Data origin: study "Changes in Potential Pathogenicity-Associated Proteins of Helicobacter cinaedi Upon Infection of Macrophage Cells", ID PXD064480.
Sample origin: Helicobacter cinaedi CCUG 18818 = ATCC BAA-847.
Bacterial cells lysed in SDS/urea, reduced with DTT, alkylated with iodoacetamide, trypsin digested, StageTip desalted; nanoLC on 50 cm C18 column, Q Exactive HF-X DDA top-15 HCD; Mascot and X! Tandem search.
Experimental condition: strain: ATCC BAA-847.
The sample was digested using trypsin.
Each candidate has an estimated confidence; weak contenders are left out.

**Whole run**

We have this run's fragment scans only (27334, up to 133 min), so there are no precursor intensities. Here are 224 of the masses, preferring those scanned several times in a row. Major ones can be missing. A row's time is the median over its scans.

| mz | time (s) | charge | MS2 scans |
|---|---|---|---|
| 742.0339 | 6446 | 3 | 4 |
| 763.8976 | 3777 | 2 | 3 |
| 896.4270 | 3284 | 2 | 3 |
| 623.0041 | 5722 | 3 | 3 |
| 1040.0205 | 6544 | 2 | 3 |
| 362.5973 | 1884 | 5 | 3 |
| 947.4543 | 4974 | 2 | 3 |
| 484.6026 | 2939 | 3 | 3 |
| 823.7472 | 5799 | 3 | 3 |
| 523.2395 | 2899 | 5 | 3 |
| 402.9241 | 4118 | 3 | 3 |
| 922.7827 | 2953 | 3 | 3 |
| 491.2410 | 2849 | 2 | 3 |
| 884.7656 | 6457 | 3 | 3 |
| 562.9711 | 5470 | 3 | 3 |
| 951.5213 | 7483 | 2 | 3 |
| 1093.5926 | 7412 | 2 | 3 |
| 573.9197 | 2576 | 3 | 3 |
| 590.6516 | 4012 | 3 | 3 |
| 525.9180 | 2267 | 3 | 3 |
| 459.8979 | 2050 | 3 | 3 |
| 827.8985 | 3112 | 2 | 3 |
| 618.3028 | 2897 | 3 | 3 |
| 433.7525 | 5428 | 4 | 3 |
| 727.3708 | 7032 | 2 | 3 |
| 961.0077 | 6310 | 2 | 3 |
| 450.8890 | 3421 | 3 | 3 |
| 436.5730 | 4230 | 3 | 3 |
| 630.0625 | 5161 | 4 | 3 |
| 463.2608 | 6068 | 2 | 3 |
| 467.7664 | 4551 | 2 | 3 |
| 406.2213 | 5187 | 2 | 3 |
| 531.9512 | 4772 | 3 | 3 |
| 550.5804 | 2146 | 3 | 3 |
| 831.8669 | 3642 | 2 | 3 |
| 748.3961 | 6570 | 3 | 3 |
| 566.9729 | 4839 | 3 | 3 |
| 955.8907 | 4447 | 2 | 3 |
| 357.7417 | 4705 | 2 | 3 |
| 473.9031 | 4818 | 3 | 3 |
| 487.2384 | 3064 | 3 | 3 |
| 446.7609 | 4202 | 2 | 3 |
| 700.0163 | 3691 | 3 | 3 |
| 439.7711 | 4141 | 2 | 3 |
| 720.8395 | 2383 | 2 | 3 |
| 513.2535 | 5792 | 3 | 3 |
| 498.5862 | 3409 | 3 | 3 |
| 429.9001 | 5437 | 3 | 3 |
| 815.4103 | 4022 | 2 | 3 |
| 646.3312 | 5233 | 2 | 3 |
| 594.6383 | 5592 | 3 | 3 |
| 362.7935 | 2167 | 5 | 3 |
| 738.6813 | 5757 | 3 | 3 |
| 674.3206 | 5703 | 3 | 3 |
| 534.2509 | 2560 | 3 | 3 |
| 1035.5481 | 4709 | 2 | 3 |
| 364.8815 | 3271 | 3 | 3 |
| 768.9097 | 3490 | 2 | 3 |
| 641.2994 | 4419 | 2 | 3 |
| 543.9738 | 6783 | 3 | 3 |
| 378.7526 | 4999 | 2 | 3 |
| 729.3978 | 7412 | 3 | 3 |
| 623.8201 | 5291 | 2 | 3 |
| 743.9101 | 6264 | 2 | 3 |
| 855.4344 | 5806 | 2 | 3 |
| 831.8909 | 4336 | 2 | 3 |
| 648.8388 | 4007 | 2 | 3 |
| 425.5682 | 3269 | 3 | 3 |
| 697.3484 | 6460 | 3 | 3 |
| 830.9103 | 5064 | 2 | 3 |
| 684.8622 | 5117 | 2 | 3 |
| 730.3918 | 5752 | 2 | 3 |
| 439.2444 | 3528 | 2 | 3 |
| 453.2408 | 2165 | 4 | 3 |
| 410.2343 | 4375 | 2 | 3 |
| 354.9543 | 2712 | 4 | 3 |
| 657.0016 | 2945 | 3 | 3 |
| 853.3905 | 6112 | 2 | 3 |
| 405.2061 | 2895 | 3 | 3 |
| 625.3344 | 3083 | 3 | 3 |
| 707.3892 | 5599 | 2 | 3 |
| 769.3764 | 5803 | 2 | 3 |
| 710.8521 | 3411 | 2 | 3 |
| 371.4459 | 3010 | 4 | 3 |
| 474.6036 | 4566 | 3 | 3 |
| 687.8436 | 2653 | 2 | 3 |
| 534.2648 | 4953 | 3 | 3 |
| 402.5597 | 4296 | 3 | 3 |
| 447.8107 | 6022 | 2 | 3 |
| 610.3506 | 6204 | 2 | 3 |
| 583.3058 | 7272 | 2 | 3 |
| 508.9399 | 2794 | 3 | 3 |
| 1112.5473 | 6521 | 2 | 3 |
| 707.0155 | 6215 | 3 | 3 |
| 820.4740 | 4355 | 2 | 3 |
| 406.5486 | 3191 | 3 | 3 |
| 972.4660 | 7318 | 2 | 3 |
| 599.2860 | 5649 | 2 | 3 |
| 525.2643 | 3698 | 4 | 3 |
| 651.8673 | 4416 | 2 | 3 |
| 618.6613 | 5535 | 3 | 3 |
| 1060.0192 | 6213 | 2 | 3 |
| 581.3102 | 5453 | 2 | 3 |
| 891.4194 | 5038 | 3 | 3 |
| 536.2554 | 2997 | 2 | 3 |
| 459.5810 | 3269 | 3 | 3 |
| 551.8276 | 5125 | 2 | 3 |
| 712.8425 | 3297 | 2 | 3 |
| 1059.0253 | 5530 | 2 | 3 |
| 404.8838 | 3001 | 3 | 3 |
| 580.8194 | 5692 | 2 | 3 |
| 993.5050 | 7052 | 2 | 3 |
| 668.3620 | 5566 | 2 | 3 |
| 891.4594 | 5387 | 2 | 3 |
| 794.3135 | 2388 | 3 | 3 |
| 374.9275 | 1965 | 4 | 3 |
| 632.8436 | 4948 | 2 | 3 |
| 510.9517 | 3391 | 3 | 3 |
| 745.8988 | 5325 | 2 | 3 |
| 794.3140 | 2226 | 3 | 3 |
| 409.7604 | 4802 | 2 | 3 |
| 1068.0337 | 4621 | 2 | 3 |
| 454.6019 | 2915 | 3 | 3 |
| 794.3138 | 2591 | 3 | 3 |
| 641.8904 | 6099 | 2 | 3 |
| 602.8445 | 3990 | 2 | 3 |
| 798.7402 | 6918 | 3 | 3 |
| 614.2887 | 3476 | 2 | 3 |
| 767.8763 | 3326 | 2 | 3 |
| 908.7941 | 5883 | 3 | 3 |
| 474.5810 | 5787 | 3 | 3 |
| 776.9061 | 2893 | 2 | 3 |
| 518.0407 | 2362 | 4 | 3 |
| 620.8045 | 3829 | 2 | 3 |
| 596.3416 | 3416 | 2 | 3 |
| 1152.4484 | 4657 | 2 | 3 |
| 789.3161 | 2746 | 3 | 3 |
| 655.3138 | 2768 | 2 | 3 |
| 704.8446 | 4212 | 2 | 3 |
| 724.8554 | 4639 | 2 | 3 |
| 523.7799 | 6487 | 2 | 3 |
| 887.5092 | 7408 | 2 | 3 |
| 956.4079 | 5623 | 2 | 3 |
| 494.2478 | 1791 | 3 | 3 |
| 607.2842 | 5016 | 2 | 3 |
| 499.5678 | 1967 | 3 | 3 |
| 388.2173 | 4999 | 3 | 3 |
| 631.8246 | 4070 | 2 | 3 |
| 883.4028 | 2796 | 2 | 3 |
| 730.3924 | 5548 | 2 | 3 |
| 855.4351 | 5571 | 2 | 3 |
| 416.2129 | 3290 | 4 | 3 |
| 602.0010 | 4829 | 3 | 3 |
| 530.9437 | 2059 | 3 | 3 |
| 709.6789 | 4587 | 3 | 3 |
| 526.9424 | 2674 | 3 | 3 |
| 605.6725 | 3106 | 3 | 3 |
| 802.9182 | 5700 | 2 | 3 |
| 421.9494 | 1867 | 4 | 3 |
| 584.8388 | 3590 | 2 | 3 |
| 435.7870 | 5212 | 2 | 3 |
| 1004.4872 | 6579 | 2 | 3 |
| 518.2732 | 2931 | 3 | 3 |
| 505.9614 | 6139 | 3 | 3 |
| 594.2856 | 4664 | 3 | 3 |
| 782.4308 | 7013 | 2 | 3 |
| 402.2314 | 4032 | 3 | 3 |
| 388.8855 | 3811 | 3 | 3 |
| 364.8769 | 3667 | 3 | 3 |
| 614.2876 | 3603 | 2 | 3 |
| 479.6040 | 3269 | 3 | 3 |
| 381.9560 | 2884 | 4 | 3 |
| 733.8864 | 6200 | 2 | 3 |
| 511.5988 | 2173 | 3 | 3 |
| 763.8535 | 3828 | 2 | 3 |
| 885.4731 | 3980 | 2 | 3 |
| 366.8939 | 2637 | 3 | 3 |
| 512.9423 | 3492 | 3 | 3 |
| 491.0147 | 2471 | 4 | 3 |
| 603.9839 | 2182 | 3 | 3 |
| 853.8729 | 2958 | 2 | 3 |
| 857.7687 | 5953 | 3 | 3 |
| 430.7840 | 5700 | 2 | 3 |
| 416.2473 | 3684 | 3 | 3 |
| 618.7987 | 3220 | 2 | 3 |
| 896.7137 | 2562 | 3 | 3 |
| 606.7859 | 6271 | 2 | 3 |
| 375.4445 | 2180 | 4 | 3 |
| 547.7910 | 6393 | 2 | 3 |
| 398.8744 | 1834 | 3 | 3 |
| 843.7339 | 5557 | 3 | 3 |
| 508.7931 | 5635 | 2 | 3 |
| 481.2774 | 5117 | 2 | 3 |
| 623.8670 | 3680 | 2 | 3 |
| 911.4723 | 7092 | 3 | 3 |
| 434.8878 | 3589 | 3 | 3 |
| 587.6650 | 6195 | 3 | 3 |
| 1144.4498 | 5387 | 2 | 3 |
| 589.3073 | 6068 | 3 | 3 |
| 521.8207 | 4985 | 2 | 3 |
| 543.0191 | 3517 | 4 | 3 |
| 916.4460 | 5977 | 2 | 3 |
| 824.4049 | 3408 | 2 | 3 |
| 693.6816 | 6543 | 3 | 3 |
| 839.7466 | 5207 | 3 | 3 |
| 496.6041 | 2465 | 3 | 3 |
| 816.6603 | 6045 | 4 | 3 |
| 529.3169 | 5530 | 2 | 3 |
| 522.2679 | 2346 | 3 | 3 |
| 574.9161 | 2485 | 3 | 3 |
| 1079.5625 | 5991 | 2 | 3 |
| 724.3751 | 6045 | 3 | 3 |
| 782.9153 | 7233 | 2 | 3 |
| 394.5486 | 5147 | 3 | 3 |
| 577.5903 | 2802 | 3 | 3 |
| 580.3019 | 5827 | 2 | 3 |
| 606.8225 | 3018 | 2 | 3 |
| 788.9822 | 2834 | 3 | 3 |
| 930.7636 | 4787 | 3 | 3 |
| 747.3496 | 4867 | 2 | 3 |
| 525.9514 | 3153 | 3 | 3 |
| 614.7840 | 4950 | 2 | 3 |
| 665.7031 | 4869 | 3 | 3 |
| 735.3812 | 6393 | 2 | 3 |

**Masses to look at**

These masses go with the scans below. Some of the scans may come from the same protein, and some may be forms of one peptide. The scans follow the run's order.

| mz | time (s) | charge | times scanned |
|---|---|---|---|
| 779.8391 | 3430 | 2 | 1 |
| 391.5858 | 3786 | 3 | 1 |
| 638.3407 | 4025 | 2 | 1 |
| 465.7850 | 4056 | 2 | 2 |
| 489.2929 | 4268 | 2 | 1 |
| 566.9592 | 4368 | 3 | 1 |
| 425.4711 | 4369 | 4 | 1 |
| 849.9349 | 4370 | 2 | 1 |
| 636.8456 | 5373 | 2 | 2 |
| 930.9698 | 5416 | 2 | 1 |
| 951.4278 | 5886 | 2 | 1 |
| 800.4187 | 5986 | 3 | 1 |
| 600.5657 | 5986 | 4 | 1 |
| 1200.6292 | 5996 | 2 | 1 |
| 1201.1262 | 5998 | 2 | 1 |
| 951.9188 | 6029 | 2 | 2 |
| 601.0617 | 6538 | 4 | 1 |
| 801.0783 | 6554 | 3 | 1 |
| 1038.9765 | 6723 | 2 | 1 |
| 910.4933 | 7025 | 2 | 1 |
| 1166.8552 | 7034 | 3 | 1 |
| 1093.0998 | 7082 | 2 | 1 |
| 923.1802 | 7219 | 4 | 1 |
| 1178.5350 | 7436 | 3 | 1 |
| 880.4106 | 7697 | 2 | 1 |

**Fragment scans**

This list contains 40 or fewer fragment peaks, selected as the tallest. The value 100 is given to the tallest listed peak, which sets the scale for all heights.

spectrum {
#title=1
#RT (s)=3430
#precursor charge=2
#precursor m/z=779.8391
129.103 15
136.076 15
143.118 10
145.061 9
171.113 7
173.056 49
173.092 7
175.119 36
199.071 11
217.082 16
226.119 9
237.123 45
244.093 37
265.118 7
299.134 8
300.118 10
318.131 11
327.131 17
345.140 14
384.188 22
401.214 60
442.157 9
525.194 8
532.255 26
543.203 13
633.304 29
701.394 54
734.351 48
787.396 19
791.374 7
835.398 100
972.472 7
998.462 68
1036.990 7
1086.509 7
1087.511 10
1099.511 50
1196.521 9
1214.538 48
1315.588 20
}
Proposed peptide: DGATDTYTTTMPER
Estimated probability: 99%
Protein: Methyltransferase domain protein (HCBAA847_0760, A0AAI8MLX9)
Peaks accounted for:
imm Y: 136.076
a2: 145.061
b2: 173.056
int. AT: 173.092
y1: 175.119
int. TD-H2O: 199.071
int. TD: 217.082
int. TY-CO: 237.123
b3: 244.093
int. TY: 265.118
int. TDT-H2O: 300.118
int. TDT: 318.131
b4-H2O: 327.131
b4: 345.140
y3-NH3: 384.188
y3: 401.214
b5-H2O: 442.157
y4: 532.255
b6-H2O: 543.203
y5: 633.304
y6: 734.351
y7: 835.398
y8: 998.462
y9: 1099.511
y10-H2O: 1196.521
y10: 1214.538
y11: 1315.588

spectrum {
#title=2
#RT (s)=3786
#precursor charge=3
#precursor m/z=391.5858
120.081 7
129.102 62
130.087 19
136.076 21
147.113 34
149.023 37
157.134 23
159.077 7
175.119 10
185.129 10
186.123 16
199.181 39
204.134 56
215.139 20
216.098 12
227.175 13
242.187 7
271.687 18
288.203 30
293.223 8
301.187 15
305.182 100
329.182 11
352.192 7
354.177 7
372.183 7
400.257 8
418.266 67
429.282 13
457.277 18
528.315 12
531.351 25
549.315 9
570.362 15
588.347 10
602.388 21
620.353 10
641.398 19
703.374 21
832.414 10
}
Proposed peptide: LKTGGIALITGK at M+1
Estimated probability: 99%
Protein: Methyltransferase domain protein (HCBAA847_0760, A0AAI8MLX9)
Peaks accounted for:
y1-H2O: 129.102
y1-NH3: 130.087
y1: 147.113
int. IA-CO: 157.134
int. TG: 159.077
int. IA: 185.129
y2-H2O: 186.123
int. LI-CO: 199.181
y2: 204.134
int. IT: 215.139
int. TGG: 216.098
int. LI: 227.175
b2: 242.187
y3: 305.182
int. TGGI: 329.182
b4: 400.257
y4: 418.266
a5: 429.282
b5: 457.277
y5: 531.351
b6: 570.362
y6: 602.388
b7: 641.398

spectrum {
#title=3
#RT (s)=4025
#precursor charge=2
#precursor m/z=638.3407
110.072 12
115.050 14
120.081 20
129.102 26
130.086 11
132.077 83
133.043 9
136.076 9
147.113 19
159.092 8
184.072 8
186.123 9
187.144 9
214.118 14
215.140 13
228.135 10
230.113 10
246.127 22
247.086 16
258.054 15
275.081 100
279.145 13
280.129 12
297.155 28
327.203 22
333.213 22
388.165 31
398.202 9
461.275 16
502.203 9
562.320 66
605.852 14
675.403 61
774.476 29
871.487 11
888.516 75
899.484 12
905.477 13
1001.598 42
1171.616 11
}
Proposed peptide: NC(cam)INVITQSVK
Estimated probability: 99%
Protein: Fungal lipase-like domain-containing protein (HCBAA847_1585, A0AAI8MNK8)
Peaks accounted for:
y1-H2O: 129.102
y1-NH3: 130.086
imm C(cam): 133.043
y1: 147.113
int. NV-CO: 186.123
int. IT-CO: 187.144
int. NV: 214.118
int. IT: 215.140
int. IN: 228.135
int. TQ: 230.113
a2: 247.086
b2-NH3: 258.054
b2: 275.081
int. INV: 327.203
y3: 333.213
b3: 388.165
y4: 461.275
b4: 502.203
y5: 562.320
y6: 675.403
y7: 774.476
y8-NH3: 871.487
y8: 888.516
y9: 1001.598

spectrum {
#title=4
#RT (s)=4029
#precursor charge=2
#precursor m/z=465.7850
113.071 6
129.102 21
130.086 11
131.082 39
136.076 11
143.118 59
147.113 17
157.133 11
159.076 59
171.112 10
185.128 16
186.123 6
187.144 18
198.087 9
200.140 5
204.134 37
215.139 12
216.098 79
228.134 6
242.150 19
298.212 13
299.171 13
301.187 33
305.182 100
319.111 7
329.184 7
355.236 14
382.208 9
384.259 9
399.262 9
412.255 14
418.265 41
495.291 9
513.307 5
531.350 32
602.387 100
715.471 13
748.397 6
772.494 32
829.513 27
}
Proposed peptide: TGGIALITGK
Estimated probability: 99%
Protein: Methyltransferase domain protein (HCBAA847_0760, A0AAI8MLX9)
Peaks accounted for:
y1-H2O: 129.102
y1-NH3: 130.086
a2: 131.082
int. GI-CO: 143.118
y1: 147.113
int. IA-CO: 157.133
b2: 159.076
int. GI: 171.112
int. IA: 185.128
y2-H2O: 186.123
int. IT-CO: 187.144
b3-H2O: 198.087
y2: 204.134
int. IT: 215.139
b3: 216.098
int. GGI: 228.134
int. GIA: 242.150
int. IAL: 298.212
int. GGIA: 299.171
a4: 301.187
y3: 305.182
b4: 329.184
int. GIAL: 355.236
b5-H2O: 382.208
int. ALIT: 399.262
y4: 418.265
b6-H2O: 495.291
b6: 513.307
y5: 531.350
y6: 602.387
y7: 715.471
y8: 772.494
y9: 829.513

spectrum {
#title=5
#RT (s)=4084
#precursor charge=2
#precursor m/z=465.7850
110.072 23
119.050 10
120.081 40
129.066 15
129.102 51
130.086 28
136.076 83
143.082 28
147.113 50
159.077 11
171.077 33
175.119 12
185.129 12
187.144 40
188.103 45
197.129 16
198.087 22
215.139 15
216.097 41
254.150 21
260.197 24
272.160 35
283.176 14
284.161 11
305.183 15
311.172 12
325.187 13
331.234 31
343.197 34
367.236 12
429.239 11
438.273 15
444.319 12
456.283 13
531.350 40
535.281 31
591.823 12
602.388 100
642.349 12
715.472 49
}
Proposed peptide: NTLASIALK
Estimated probability: 90%
Protein: Large ribosomal subunit protein uL10 (rplJ, A0AAI8MNP3)
Peaks accounted for:
y1-H2O: 129.102
y1-NH3: 130.086
y1: 147.113
int. AS: 159.077
int. LA: 185.129
int. TL-CO: 187.144
a2: 188.103
int. TL-H2O: 197.129
b2-H2O: 198.087
int. TL: 215.139
b2: 216.097
int. LAS-H2O: 254.150
y2: 260.197
int. LAS: 272.160
b3-H2O: 311.172
y3: 331.234
int. ASIA: 343.197
y4: 444.319
y5: 531.350
y6: 602.388
y7: 715.472

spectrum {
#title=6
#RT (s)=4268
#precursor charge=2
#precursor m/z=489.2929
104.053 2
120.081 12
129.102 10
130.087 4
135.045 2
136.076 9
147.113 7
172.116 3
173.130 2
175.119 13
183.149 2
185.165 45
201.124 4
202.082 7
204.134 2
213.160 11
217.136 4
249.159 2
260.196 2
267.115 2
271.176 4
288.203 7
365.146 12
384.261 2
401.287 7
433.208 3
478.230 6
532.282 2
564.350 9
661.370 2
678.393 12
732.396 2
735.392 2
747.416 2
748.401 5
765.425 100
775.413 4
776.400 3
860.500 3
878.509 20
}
Proposed peptide: VLSNYIIR
Estimated probability: 99%
Protein: Fungal lipase-like domain-containing protein (HCBAA847_1585, A0AAI8MNK8)
Peaks accounted for:
imm Y: 136.076
int. LS-CO: 173.130
y1: 175.119
a2: 185.165
int. LS: 201.124
int. SN: 202.082
b2: 213.160
y2-NH3: 271.176
y2: 288.203
int. SNY: 365.146
y3-NH3: 384.261
y3: 401.287
int. LSNY: 478.230
y4: 564.350
y5-NH3: 661.370
y5: 678.393
y6-H2O: 747.416
y6-NH3: 748.401
y6: 765.425
y7-H2O: 860.500
y7: 878.509

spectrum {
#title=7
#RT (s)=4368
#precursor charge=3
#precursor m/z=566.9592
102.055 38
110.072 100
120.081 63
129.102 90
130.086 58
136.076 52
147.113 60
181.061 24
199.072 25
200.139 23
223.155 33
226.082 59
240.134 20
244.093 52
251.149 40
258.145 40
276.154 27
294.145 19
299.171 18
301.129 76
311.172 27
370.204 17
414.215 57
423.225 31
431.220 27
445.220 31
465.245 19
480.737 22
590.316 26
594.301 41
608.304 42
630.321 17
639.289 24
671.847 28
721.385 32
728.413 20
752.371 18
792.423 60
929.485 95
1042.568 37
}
Proposed peptide: ENIYHIHALNAFEK
Estimated probability: 99%
Protein: Fungal lipase-like domain-containing protein (HCBAA847_1585, A0AAI8MNK8)
Peaks accounted for:
a1: 102.055
imm H: 110.072
imm F: 120.081
y1-H2O: 129.102
y1-NH3: 130.086
imm Y: 136.076
y1: 147.113
int. HI-CO: 223.155
b2-H2O: 226.082
b2: 244.093
int. HI: 251.149
y2-H2O: 258.145
y2: 276.154
int. ALN: 299.171
int. YH: 301.129
int. IYH: 414.215
y3: 423.225
b7-H2O 2+: 445.220
y8 2+: 465.245
b8-H2O 2+: 480.737
y10 2+: 590.316
b10-H2O 2+: 594.301
y5: 608.304
b5-H2O: 639.289
y11 2+: 671.847
y6: 721.385
b6-H2O: 752.371
y7: 792.423
y8: 929.485
y9: 1042.568

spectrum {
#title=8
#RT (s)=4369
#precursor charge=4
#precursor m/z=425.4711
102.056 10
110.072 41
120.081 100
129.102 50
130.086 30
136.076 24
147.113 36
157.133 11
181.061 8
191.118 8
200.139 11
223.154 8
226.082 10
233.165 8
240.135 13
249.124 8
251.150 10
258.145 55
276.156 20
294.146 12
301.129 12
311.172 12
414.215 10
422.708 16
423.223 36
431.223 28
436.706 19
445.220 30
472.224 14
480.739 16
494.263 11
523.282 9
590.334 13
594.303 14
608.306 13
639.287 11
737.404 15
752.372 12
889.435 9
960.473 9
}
Same neutral mass as scan 7, in a different charge state and at about the same time. Recurring here: that scan's y1, y2, y3 and y5.
Proposed peptide: ENIYHIHALNAFEK
Estimated probability: 90%
Protein: Fungal lipase-like domain-containing protein (HCBAA847_1585, A0AAI8MNK8)
Peaks accounted for:
a1: 102.056
imm H: 110.072
imm F: 120.081
y1-H2O: 129.102
y1-NH3: 130.086
imm Y: 136.076
y1: 147.113
int. HI-CO: 223.154
b2-H2O: 226.082
int. HI: 251.150
y2-H2O: 258.145
y2: 276.156
int. YH: 301.129
int. IYH: 414.215
y3: 423.223
b7-H2O 2+: 445.220
b8-H2O 2+: 480.739
y4: 494.263
b10-H2O 2+: 594.303
y5: 608.306
b5-H2O: 639.287
b6-H2O: 752.372
b7-H2O: 889.435
b8-H2O: 960.473

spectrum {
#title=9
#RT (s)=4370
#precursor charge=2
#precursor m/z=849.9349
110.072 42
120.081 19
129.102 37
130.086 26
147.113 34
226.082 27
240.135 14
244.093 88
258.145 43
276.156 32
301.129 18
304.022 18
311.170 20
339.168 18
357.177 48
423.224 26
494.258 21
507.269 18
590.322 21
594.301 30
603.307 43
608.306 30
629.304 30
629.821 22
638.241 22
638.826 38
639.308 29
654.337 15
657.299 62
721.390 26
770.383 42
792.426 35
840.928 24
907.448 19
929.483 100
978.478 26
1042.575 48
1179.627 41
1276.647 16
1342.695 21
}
The same neutral mass as scan 8, in a different charge state and at about the same time. Recurring here: that scan's y1, y2, y3, y4 and y5.
Proposed peptide: ENIYHIHALNAFEK
Estimated probability: 99%
Protein: Fungal lipase-like domain-containing protein (HCBAA847_1585, A0AAI8MNK8)
Peaks accounted for:
imm H: 110.072
imm F: 120.081
y1-H2O: 129.102
y1-NH3: 130.086
y1: 147.113
b2-H2O: 226.082
b2: 244.093
y2-H2O: 258.145
y2: 276.156
int. YH: 301.129
b3-H2O: 339.168
b3: 357.177
y3: 423.224
y4: 494.258
y10 2+: 590.322
b10-H2O 2+: 594.301
b10 2+: 603.307
y5: 608.306
a5: 629.304
b11-H2O 2+: 629.821
b11 2+: 638.826
b5: 657.299
y6: 721.390
b6: 770.383
y7: 792.426
parent-H2O 2+: 840.928
b7: 907.448
y8: 929.483
b8: 978.478
y9: 1042.575
y10: 1179.627
b11: 1276.647
y11: 1342.695

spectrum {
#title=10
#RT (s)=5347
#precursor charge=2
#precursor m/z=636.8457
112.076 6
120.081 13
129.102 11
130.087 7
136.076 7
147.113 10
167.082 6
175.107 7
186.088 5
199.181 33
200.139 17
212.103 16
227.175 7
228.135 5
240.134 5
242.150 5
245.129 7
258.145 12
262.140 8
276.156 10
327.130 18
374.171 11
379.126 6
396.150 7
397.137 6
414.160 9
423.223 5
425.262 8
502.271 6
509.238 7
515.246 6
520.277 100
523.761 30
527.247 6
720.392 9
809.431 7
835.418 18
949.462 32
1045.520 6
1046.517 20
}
Proposed peptide: LLPNDSIPFEK
Estimated probability: 99%
Protein: Methyltransferase domain protein (HCBAA847_0760, A0AAI8MLX9)
Peaks accounted for:
imm F: 120.081
y1-H2O: 129.102
y1-NH3: 130.087
y1: 147.113
a2: 199.181
int. PN: 212.103
b2: 227.175
int. PF: 245.129
y2-H2O: 258.145
y2: 276.156
int. PND: 327.130
int. PFE: 374.171
int. PNDS: 414.160
y3: 423.223
y4-H2O: 502.271
y9-NH3 2+: 515.246
y4: 520.277
y9 2+: 523.761
int. PNDSI: 527.247
y6: 720.392
y7: 835.418
y8: 949.462
y9: 1046.517

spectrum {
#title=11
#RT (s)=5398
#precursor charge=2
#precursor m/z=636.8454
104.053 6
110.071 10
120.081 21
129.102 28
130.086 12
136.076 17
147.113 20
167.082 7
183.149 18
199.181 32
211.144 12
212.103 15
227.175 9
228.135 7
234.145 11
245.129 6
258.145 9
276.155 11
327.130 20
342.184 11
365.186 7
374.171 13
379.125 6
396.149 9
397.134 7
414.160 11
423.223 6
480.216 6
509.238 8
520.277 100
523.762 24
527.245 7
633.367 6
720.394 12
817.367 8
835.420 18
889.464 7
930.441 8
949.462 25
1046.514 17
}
The same precursor as scan 10. The peaks in common include scan 10's y2, y3, y4, y6, y7, y8, y9 and y9 2+.
Proposed peptide: LLPNDSIPFEK
Estimated probability: 99%
Protein: Methyltransferase domain protein (HCBAA847_0760, A0AAI8MLX9)
Peaks accounted for:
imm F: 120.081
y1-H2O: 129.102
y1-NH3: 130.086
y1: 147.113
int. LP-CO: 183.149
a2: 199.181
int. LP: 211.144
int. PN: 212.103
b2: 227.175
int. PF: 245.129
y2-H2O: 258.145
y2: 276.155
int. PND: 327.130
int. PFE: 374.171
int. PNDS: 414.160
y3: 423.223
y4: 520.277
y9 2+: 523.762
int. PNDSI: 527.245
y5: 633.367
y6: 720.394
y7: 835.420
y8: 949.462
y9: 1046.514

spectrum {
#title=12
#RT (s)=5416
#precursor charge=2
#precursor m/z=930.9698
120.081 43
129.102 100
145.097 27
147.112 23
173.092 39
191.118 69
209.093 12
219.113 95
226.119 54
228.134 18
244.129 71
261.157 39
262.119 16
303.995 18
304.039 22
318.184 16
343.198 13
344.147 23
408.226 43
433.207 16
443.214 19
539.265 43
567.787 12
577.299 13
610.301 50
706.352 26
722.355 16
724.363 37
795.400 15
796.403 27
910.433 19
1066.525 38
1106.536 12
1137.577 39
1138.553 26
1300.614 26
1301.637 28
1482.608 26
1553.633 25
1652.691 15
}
Proposed peptide: AFVDKYAGVNSVAMFNK
Estimated probability: 99%
Protein: Fungal lipase-like domain-containing protein (HCBAA847_1585, A0AAI8MNK8)
Peaks accounted for:
imm F: 120.081
y1-H2O: 129.102
y1: 147.112
a2: 191.118
b2: 219.113
int. AGV: 228.134
y2-NH3: 244.129
y2: 261.157
int. FN: 262.119
b3: 318.184
int. VDK: 343.198
y3: 408.226
b4: 433.207
y4: 539.265
b11-H2O 2+: 567.787
y5: 610.301
b6-H2O: 706.352
b6: 724.363
b7: 795.400
y7: 796.403
y8: 910.433
y10: 1066.525
y11: 1137.577
y12: 1300.614

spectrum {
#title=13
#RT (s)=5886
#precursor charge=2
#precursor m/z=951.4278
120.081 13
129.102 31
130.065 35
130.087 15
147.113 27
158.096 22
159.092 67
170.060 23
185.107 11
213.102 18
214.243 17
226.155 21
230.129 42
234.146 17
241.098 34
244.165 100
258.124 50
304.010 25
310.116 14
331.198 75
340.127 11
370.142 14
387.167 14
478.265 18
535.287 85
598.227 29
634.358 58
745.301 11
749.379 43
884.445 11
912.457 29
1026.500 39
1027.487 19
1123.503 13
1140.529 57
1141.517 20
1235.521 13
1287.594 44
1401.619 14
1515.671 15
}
Proposed peptide: WAENNFNNYDVGFSPK
Estimated probability: 99%
Protein: Fungal lipase-like domain-containing protein (HCBAA847_1585, A0AAI8MNK8)
Peaks accounted for:
imm F: 120.081
y1-H2O: 129.102
y1-NH3: 130.087
y1: 147.113
imm W: 159.092
y2-H2O: 226.155
a2: 230.129
y2: 244.165
b2: 258.124
y3: 331.198
b3: 387.167
y4: 478.265
y5: 535.287
b5-NH3: 598.227
y6: 634.358
b6-NH3: 745.301
y7: 749.379
y8: 912.457
y9: 1026.500
y10-NH3: 1123.503
y10: 1140.529
y11: 1287.594
y13: 1515.671

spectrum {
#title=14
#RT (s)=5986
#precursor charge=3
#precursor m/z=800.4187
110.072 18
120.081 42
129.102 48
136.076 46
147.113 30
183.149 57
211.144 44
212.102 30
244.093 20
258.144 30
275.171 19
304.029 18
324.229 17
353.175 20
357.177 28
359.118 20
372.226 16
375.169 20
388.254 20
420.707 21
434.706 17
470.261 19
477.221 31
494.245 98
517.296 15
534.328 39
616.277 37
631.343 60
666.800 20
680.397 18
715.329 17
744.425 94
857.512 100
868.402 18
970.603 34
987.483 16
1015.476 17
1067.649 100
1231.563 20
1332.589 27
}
Proposed peptide: KNNHPNYFTDTPLLLNELQK
Estimated probability: 99%
Protein: Methyltransferase domain protein (HCBAA847_0760, A0AAI8MLX9)
Peaks accounted for:
imm H: 110.072
imm F: 120.081
y1-H2O: 129.102
imm Y: 136.076
y1: 147.113
int. PL-CO: 183.149
int. PL: 211.144
int. PN: 212.102
int. NE: 244.093
y2-NH3: 258.144
y2: 275.171
int. PLL: 324.229
b6 2+: 353.175
int. LNE: 357.177
int. PNY: 375.169
y3: 388.254
b7 2+: 434.706
int. LLNE: 470.261
b4-NH3: 477.221
b4: 494.245
y4: 517.296
y9 2+: 534.328
b10 2+: 616.277
y5: 631.343
b11 2+: 666.800
int. PLLLNE: 680.397
b12 2+: 715.329
y6: 744.425
y7: 857.512
b7: 868.402
y8: 970.603
a8: 987.483
b8: 1015.476
y9: 1067.649
b10: 1231.563
b11: 1332.589

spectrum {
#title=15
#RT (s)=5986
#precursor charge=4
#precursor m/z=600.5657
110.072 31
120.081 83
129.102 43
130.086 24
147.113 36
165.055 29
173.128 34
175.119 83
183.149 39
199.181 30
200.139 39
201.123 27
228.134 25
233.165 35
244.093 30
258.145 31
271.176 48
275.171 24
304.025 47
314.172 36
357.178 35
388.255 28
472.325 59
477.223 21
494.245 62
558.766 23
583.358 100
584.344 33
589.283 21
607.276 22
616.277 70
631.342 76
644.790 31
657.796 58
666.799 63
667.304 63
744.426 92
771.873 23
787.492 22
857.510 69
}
Same neutral mass as scan 14, at another charge and at about the same time. Shared peaks include that scan's b10 2+, b11 2+, y1, y2, y3, y5, y6 and y7.
Proposed peptide: KNNHPNYFTDTPLLLNELQK
Estimated probability: 99%
Protein: Methyltransferase domain protein (HCBAA847_0760, A0AAI8MLX9)
Peaks accounted for:
imm H: 110.072
imm F: 120.081
y1-H2O: 129.102
y1-NH3: 130.086
y1: 147.113
int. LN-CO: 200.139
int. LN: 228.134
int. NE: 244.093
y2-NH3: 258.145
y2: 275.171
int. LNE: 357.178
y3: 388.255
b12 3+: 477.223
b4: 494.245
b9 2+: 558.766
b10-H2O 2+: 607.276
b10 2+: 616.277
y5: 631.342
b11-H2O 2+: 657.796
b11 2+: 666.799
b11 2+ iso1: 667.304
y6: 744.426
b13 2+: 771.873
y7: 857.510

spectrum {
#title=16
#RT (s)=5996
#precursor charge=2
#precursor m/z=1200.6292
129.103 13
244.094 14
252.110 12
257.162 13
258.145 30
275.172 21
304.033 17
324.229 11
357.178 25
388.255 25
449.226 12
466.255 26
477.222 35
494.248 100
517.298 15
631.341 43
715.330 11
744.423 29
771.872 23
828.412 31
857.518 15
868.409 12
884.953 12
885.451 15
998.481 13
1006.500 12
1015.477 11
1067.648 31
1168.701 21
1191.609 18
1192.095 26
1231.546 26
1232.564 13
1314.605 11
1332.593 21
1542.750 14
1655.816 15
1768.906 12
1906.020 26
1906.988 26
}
Proposed peptide: KNNHPNYFTDTPLLLNELQK at M+1
Estimated probability: 99%
Protein: Methyltransferase domain protein (HCBAA847_0760, A0AAI8MLX9)
Peaks accounted for:
y1-H2O: 129.103
int. NE: 244.094
int. NH: 252.110
y2-H2O: 257.162
y2-NH3: 258.145
y2: 275.172
int. PLL: 324.229
int. LNE: 357.178
y3: 388.255
a4: 466.255
b4-NH3: 477.222
b4: 494.248
y4: 517.298
y5: 631.341
b12 2+: 715.330
y6: 744.423
b13 2+: 771.872
b14 2+: 828.412
y7: 857.518
b7: 868.409
b15 2+: 884.953
b15 2+ iso1: 885.451
b17 2+: 1006.500
b8: 1015.477
y9: 1067.648
y10: 1168.701
parent-NH3 2+: 1191.609
b10: 1231.546
b11: 1332.593
b13: 1542.750
b14: 1655.816
b15: 1768.906
y16: 1906.020

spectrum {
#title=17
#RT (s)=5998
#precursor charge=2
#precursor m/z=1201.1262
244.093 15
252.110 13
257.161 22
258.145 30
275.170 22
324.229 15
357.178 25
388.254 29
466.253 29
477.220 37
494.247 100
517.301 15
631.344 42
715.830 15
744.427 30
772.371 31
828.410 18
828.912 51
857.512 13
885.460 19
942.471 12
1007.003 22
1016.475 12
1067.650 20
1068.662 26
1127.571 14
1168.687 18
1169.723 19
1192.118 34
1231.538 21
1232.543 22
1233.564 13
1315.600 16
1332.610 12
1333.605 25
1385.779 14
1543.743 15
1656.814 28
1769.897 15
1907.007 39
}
Proposed peptide: KNNHPN(deam)YFTDTPLLLNELQK at M+1
Estimated probability: 90%
Protein: Methyltransferase domain protein (HCBAA847_0760, A0AAI8MLX9)
Peaks accounted for:
int. NE: 244.093
int. NH: 252.110
y2-H2O: 257.161
y2-NH3: 258.145
y2: 275.170
int. PLL: 324.229
int. LNE: 357.178
y3: 388.254
a4: 466.253
b4-NH3: 477.220
b4: 494.247
y4: 517.301
y5: 631.344
b12 2+: 715.830
y6: 744.427
b13 2+: 772.371
b14 2+: 828.912
y7: 857.512
b15 2+: 885.460
b16 2+: 942.471
b17 2+: 1007.003
b8: 1016.475
y9: 1067.650
y9 iso1: 1068.662
b19 2+: 1127.571
y10: 1168.687
parent-NH3 2+: 1192.118
b10: 1232.543
b11-H2O: 1315.600
b11: 1333.605
b13: 1543.743
b14: 1656.814
b15: 1769.897
y16: 1907.007

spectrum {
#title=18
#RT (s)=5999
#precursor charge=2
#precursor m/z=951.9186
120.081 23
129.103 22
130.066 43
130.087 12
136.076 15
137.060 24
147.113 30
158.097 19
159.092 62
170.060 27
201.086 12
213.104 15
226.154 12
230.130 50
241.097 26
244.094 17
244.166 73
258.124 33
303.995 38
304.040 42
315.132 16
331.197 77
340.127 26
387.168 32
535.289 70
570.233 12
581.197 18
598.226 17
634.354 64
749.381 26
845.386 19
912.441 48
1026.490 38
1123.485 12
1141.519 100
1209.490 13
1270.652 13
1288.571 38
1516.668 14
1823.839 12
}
Compared with scan 13, the neutral mass is about 0.98 Da heavier. Recurring here: that scan's y1, y2, y3, y5, y6, y7, y8 and y9. Moved by the same mass: scan 13's y10 to 1141.519, y11 to 1288.571, y13 to 1516.668.
Proposed peptide: WAENNFN(deam)NYDVGFSPK
Estimated probability: 95%
Protein: Fungal lipase-like domain-containing protein (HCBAA847_1585, A0AAI8MNK8)
Peaks accounted for:
imm F: 120.081
y1-H2O: 129.103
y1-NH3: 130.087
imm Y: 136.076
y1: 147.113
imm W: 159.092
int. AE: 201.086
y2-H2O: 226.154
a2: 230.130
int. EN: 244.094
y2: 244.166
b2: 258.124
int. AEN: 315.132
y3: 331.197
b3: 387.168
y5: 535.289
b5-NH3: 598.226
y6: 634.354
y7: 749.381
y8: 912.441
y9: 1026.490
y10: 1141.519
y11: 1288.571
y13: 1516.668

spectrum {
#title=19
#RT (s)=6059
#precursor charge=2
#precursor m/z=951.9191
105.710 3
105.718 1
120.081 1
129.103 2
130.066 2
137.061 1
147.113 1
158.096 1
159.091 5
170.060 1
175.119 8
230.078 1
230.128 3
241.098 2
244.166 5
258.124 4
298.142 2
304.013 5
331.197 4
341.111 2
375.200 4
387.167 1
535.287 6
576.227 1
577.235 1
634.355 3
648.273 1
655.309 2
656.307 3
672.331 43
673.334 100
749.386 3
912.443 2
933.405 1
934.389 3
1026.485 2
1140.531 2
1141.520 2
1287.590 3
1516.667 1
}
Proposed peptide: WAEN(deam)NFNNYDVGFSPK
Estimated probability: 45%
Close rivals: WAENN(deam)FNNYDVGFSPK (40%)
Protein: Fungal lipase-like domain-containing protein (HCBAA847_1585, A0AAI8MNK8)
Peaks accounted for, assuming the first:
imm F: 120.081
y1-H2O: 129.103
y1: 147.113
imm W: 159.091
a2: 230.128
y2: 244.166
b2: 258.124
y3: 331.197
b3: 387.167
y5: 535.287
y6: 634.355
y7: 749.386
y8: 912.443
y9: 1026.485
y10: 1140.531
y11: 1287.590
y13: 1516.667

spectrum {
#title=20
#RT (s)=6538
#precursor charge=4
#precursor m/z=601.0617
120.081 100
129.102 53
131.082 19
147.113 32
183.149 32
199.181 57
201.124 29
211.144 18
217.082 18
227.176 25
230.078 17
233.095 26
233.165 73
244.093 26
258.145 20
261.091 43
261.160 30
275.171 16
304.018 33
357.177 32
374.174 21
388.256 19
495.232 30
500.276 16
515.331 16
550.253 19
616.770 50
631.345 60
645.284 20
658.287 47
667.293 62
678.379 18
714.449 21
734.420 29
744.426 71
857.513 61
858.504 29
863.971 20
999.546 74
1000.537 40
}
Proposed peptide: KNN(deam)HPNYFTDTPLLLNELQK at M+1
Estimated probability: 45%
Close rivals: KN(deam)NHPNYFTDTPLLLNELQK at M+1 (40%)
Protein: Methyltransferase domain protein (HCBAA847_0760, A0AAI8MLX9)
Peaks accounted for, assuming the first:
imm F: 120.081
y1-H2O: 129.102
y1: 147.113
int. PL-CO: 183.149
int. LL-CO: 199.181
int. PL: 211.144
int. TD: 217.082
int. LL: 227.176
int. NN(deam): 230.078
int. NE: 244.093
y2-NH3: 258.145
y2: 275.171
int. LNE: 357.177
y3: 388.256
b4: 495.232
y4-NH3: 500.276
b9-H2O 2+: 550.253
b10 2+: 616.770
y5: 631.345
b11-H2O 2+: 658.287
b11 2+: 667.293
y6: 744.426
y7: 857.513

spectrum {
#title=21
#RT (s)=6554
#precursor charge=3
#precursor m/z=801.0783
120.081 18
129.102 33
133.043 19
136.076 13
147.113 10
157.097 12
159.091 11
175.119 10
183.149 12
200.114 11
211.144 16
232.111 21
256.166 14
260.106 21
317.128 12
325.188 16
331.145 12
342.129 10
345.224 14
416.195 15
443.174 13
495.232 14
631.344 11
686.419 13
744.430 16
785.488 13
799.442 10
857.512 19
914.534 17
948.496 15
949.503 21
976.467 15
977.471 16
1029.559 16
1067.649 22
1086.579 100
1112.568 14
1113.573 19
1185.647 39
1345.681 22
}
Proposed peptide: KNN(deam)HPNYFTDTPLLLNELQK at M+1
Estimated probability: 45%
Close rivals: KN(deam)NHPNYFTDTPLLLNELQK at M+1 (40%)
Protein: Methyltransferase domain protein (HCBAA847_0760, A0AAI8MLX9)
Peaks accounted for, assuming the first:
imm F: 120.081
y1-H2O: 129.102
imm Y: 136.076
y1: 147.113
b4: 495.232
y5: 631.344
y6: 744.430
y7: 857.512
y9: 1067.649

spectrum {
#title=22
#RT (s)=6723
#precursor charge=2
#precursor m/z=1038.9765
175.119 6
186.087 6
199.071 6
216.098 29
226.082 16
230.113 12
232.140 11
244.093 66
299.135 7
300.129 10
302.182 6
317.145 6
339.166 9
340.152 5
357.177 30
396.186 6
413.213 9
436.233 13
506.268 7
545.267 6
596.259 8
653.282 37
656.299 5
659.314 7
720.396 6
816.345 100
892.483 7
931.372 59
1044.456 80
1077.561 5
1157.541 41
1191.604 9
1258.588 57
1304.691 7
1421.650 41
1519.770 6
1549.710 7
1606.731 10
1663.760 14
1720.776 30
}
Proposed peptide: NELGGGQYTILDYGC(cam)GFGR
Estimated probability: 99%
Protein: Methyltransferase domain protein (HCBAA847_0760, A0AAI8MLX9)
Peaks accounted for:
y1: 175.119
int. GQ: 186.087
a2: 216.098
b2-H2O: 226.082
y2: 232.140
b2: 244.093
int. GGGQ: 300.129
b3-H2O: 339.166
b3-NH3: 340.152
b3: 357.177
b4-H2O: 396.186
y4: 436.233
y5: 596.259
y6: 653.282
b7: 656.299
y7: 816.345
y8: 931.372
y9: 1044.456
y10: 1157.541
y11: 1258.588
y12: 1421.650
y13: 1549.710
y14: 1606.731
y15: 1663.760
y16: 1720.776

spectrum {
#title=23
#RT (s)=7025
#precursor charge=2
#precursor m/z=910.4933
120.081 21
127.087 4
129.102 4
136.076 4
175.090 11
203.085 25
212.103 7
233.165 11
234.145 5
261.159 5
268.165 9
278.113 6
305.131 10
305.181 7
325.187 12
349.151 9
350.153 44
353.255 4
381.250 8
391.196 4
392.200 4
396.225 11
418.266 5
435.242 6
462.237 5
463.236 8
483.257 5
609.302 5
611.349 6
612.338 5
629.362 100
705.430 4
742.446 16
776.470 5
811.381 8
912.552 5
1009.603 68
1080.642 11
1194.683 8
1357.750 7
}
Proposed peptide: AMFIYNAPGIIPNLASK
Estimated probability: 99%
Protein: Fungal lipase-like domain-containing protein (HCBAA847_1585, A0AAI8MNK8)
Peaks accounted for:
imm F: 120.081
y1-H2O: 129.102
imm Y: 136.076
a2: 175.090
b2: 203.085
int. PN: 212.103
int. FI-CO: 233.165
y2: 234.145
int. FI: 261.159
int. PGI: 268.165
int. YN: 278.113
y3: 305.181
int. IPN: 325.187
int. YNA: 349.151
b3: 350.153
int. PGII: 381.250
int. IYN: 391.196
int. MFI: 392.200
int. PNLA: 396.225
y4: 418.266
a4: 435.242
int. IYNA: 462.237
b4: 463.236
int. PNLAS: 483.257
y6-H2O: 611.349
y6-NH3: 612.338
y6: 629.362
y7: 742.446
b7: 811.381
y9: 912.552
y10: 1009.603
y11: 1080.642
y12: 1194.683
y13: 1357.750

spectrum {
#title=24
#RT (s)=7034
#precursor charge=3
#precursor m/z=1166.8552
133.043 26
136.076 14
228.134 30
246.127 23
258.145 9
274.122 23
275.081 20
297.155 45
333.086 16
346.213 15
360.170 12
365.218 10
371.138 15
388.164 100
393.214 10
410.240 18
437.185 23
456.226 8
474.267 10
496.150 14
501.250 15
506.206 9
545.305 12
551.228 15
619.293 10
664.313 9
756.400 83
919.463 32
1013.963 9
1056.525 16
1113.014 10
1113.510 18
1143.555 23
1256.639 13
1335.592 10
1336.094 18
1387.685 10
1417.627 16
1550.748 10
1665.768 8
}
Proposed peptide: LNC(cam)LYYGC(cam)DIAQSC(cam)IDYMLSHYPNAQAQK at M+2
Estimated probability: 98%
Protein: Methyltransferase domain protein (HCBAA847_0760, A0AAI8MLX9)
Peaks accounted for:
imm C(cam): 133.043
imm Y: 136.076
b2: 228.134
int. C(cam)L-CO: 246.127
y2-NH3: 258.145
int. C(cam)L: 274.122
int. NC(cam): 275.081
int. GC(cam)D: 333.086
y3: 346.213
a3: 360.170
b3-NH3: 371.138
b3: 388.164
int. C(cam)LY: 437.185
y4: 474.267
int. YGC(cam)D: 496.150
b4: 501.250
y5: 545.305
int. NC(cam)LY: 551.228
b5: 664.313
y7: 756.400
y8: 919.463
y9: 1056.525
y19 2+: 1113.014
y19 2+ iso1: 1113.510
y10: 1143.555
y11: 1256.639
y23 2+: 1335.592
y23 2+ iso1: 1336.094
y12: 1387.685
y13: 1550.748
y14: 1665.768

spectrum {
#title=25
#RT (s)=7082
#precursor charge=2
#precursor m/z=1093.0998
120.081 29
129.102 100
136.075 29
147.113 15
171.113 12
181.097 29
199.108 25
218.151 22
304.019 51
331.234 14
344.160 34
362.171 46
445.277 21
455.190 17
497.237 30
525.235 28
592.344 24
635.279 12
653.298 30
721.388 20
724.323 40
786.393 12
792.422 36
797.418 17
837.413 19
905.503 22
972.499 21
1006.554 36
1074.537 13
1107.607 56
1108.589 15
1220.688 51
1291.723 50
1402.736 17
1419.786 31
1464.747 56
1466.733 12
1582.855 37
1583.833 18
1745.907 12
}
Proposed peptide: KIPTYYQALTTIAEFNLAK
Estimated probability: 99%
Protein: Fungal lipase-like domain-containing protein (HCBAA847_1585, A0AAI8MNK8)
Peaks accounted for:
imm F: 120.081
y1-H2O: 129.102
imm Y: 136.075
y1: 147.113
int. PT-CO: 171.113
int. PT-H2O: 181.097
int. PT: 199.108
y2: 218.151
y3: 331.234
int. PTY-H2O: 344.160
int. PTY: 362.171
y4: 445.277
int. YYQ: 455.190
int. PTYY: 525.235
y5: 592.344
y6: 721.388
y7: 792.422
y8: 905.503
y17 2+: 972.499
y9: 1006.554
y10: 1107.607
y11: 1220.688
y12: 1291.723
y13: 1419.786
y14: 1582.855
y15: 1745.907

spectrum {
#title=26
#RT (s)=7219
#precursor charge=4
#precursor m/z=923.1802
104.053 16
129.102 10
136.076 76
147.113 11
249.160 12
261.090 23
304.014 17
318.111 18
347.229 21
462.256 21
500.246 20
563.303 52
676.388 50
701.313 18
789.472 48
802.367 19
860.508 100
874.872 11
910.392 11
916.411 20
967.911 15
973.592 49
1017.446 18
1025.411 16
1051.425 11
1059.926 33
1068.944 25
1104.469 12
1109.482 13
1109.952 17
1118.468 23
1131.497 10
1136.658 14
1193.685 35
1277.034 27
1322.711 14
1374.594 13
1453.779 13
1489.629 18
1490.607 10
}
Proposed peptide: RVEDSNTNTNNEDKMADDSVMEGYIALLTDSLK at M+1
Estimated probability: 99%
Protein: Methyltransferase domain protein (HCBAA847_0760, A0AAI8MLX9)
Peaks accounted for:
imm M: 104.053
y1-H2O: 129.102
imm Y: 136.076
y1: 147.113
int. ME: 261.090
int. MAD: 318.111
y3: 347.229
y4: 462.256
b4: 500.246
y5: 563.303
y6: 676.388
b6: 701.313
y7: 789.472
b7: 802.367
y8: 860.508
b15 2+: 874.872
b16 2+: 910.392
b8: 916.411
b17 2+: 967.911
y9: 973.592
b9: 1017.446
b18 2+: 1025.411
b19-H2O 2+: 1059.926
b19 2+: 1068.944
b20-H2O 2+: 1109.482
b20-NH3 2+: 1109.952
b20 2+: 1118.468
b10: 1131.497
y10: 1136.658
y11: 1193.685
b23 2+: 1277.034
y12: 1322.711
b12: 1374.594
y13: 1453.779
b13: 1489.629

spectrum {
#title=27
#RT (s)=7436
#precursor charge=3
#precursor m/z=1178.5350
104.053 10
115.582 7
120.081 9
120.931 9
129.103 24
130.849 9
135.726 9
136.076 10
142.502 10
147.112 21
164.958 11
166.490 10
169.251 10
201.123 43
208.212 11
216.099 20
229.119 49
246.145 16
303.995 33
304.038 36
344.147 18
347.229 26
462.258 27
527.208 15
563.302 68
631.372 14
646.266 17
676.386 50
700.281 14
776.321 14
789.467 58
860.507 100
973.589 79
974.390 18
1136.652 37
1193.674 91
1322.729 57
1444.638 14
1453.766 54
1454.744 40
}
Proposed peptide: VEDSNTNTNNEDKMADDSVMEGYIALLTDSLK at M+1
Estimated probability: 25%
Close rivals: VEDSNTNTNN(deam)EDKMADDSVMEGYIALLTDSLK (20%); VEDSNTN(deam)TNNEDKMADDSVMEGYIALLTDSLK (20%); VEDSNTNTN(deam)NEDKMADDSVMEGYIALLTDSLK (20%)
The 1 Da shift has two readings: isotope or deamidation.
Protein: Methyltransferase domain protein (HCBAA847_0760, A0AAI8MLX9)
Peaks accounted for, assuming the first:
imm M: 104.053
y1-H2O: 129.103
imm Y: 136.076
y1: 147.112
a2: 201.123
int. NT: 216.099
b2: 229.119
b3: 344.147
y3: 347.229
y4: 462.258
b5-H2O: 527.208
y5: 563.302
b6: 646.266
y6: 676.386
y7: 789.467
y8: 860.507
y9: 973.589
y10: 1136.652
y11: 1193.674
y12: 1322.729
y13: 1453.766

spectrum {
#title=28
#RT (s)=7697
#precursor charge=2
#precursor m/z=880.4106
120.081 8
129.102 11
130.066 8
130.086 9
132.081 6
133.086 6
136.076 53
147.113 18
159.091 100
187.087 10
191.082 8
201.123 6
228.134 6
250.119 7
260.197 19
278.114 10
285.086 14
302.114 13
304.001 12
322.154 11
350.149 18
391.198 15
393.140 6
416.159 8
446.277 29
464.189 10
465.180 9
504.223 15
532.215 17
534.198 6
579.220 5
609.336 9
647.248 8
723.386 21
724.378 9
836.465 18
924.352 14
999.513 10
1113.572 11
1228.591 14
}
Proposed peptide: (pyro)-QAYWDNYINYWLK
Estimated probability: 99%
Protein: Methyltransferase domain protein (HCBAA847_0760, A0AAI8MLX9)
Peaks accounted for:
y1-H2O: 129.102
y1-NH3: 130.086
imm Y: 136.076
y1: 147.113
imm W: 159.091
int. IN: 228.134
int. NY-CO: 250.119
y2: 260.197
int. NY: 278.114
int. WD: 302.114
int. YW-CO: 322.154
int. YW: 350.149
int. NYI: 391.198
int. DNY: 393.140
int. WDN: 416.159
y3: 446.277
int. NYW: 464.189
int. YWD: 465.180
a4: 504.223
b4: 532.215
int. YWDN: 579.220
y4: 609.336
b5: 647.248
y5: 723.386
y6: 836.465
b7: 924.352
y7: 999.513
y8: 1113.572
y9: 1228.591

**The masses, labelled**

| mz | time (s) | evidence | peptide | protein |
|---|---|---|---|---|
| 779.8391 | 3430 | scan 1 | DGATDTYTTTMPER | Methyltransferase domain protein (A0AAI8MLX9) |
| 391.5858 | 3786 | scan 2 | LKTGGIALITGK at M+1 | Methyltransferase domain protein (A0AAI8MLX9) |
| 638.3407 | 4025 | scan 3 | NC(cam)INVITQSVK | Fungal lipase-like domain-containing protein (A0AAI8MNK8) |
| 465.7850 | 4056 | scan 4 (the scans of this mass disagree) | TGGIALITGK | Methyltransferase domain protein (A0AAI8MLX9) |
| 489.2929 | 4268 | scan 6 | VLSNYIIR | Fungal lipase-like domain-containing protein (A0AAI8MNK8) |
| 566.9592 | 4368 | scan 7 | ENIYHIHALNAFEK | Fungal lipase-like domain-containing protein (A0AAI8MNK8) |
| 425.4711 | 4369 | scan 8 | ENIYHIHALNAFEK | Fungal lipase-like domain-containing protein (A0AAI8MNK8) |
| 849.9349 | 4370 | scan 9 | ENIYHIHALNAFEK | Fungal lipase-like domain-containing protein (A0AAI8MNK8) |
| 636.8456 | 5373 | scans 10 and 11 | LLPNDSIPFEK | Methyltransferase domain protein (A0AAI8MLX9) |
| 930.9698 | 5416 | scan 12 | AFVDKYAGVNSVAMFNK | Fungal lipase-like domain-containing protein (A0AAI8MNK8) |
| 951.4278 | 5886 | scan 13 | WAENNFNNYDVGFSPK | Fungal lipase-like domain-containing protein (A0AAI8MNK8) |
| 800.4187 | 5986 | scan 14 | KNNHPNYFTDTPLLLNELQK | Methyltransferase domain protein (A0AAI8MLX9) |
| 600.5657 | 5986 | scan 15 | KNNHPNYFTDTPLLLNELQK | Methyltransferase domain protein (A0AAI8MLX9) |
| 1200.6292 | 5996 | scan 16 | KNNHPNYFTDTPLLLNELQK at M+1 | Methyltransferase domain protein (A0AAI8MLX9) |
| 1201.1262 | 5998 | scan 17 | KNNHPN(deam)YFTDTPLLLNELQK at M+1 | Methyltransferase domain protein (A0AAI8MLX9) |
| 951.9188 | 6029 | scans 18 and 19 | WAENNFN(deam)NYDVGFSPK | Fungal lipase-like domain-containing protein (A0AAI8MNK8) |
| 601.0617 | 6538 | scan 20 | KNN(deam)HPNYFTDTPLLLNELQK at M+1 (uncertain) | Methyltransferase domain protein (A0AAI8MLX9) |
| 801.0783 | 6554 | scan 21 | KNN(deam)HPNYFTDTPLLLNELQK at M+1 (uncertain) | Methyltransferase domain protein (A0AAI8MLX9) |
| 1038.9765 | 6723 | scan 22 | NELGGGQYTILDYGC(cam)GFGR | Methyltransferase domain protein (A0AAI8MLX9) |
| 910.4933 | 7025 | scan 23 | AMFIYNAPGIIPNLASK | Fungal lipase-like domain-containing protein (A0AAI8MNK8) |
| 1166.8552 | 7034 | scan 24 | LNC(cam)LYYGC(cam)DIAQSC(cam)IDYMLSHYPNAQAQK at M+2 | Methyltransferase domain protein (A0AAI8MLX9) |
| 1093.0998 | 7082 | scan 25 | KIPTYYQALTTIAEFNLAK | Fungal lipase-like domain-containing protein (A0AAI8MNK8) |
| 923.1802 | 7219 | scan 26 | RVEDSNTNTNNEDKMADDSVMEGYIALLTDSLK at M+1 | Methyltransferase domain protein (A0AAI8MLX9) |
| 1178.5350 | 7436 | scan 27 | VEDSNTNTNNEDKMADDSVMEGYIALLTDSLK at M+1 (uncertain) | Methyltransferase domain protein (A0AAI8MLX9) |
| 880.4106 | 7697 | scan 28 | (pyro)-QAYWDNYINYWLK | Methyltransferase domain protein (A0AAI8MLX9) |

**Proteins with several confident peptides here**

- Scans 1, 2, 4, 10, 11, 14, 15, 16, 17, 20, 21, 22, 24, 26, 27 and 28: 10 peptides of Methyltransferase domain protein (HCBAA847_0760, A0AAI8MLX9). These scans cover residues 7-71, 79-118, 146-157, 177-196 and 212-225 of its 262 residues.
- Scans 3, 6, 7, 8, 9, 12, 13, 18, 19, 23 and 25: 7 peptides of Fungal lipase-like domain-containing protein (HCBAA847_1585, A0AAI8MNK8). These scans cover residues 52-86, 136-146, 204-228, 293-309 and 384-397 of its 486 residues.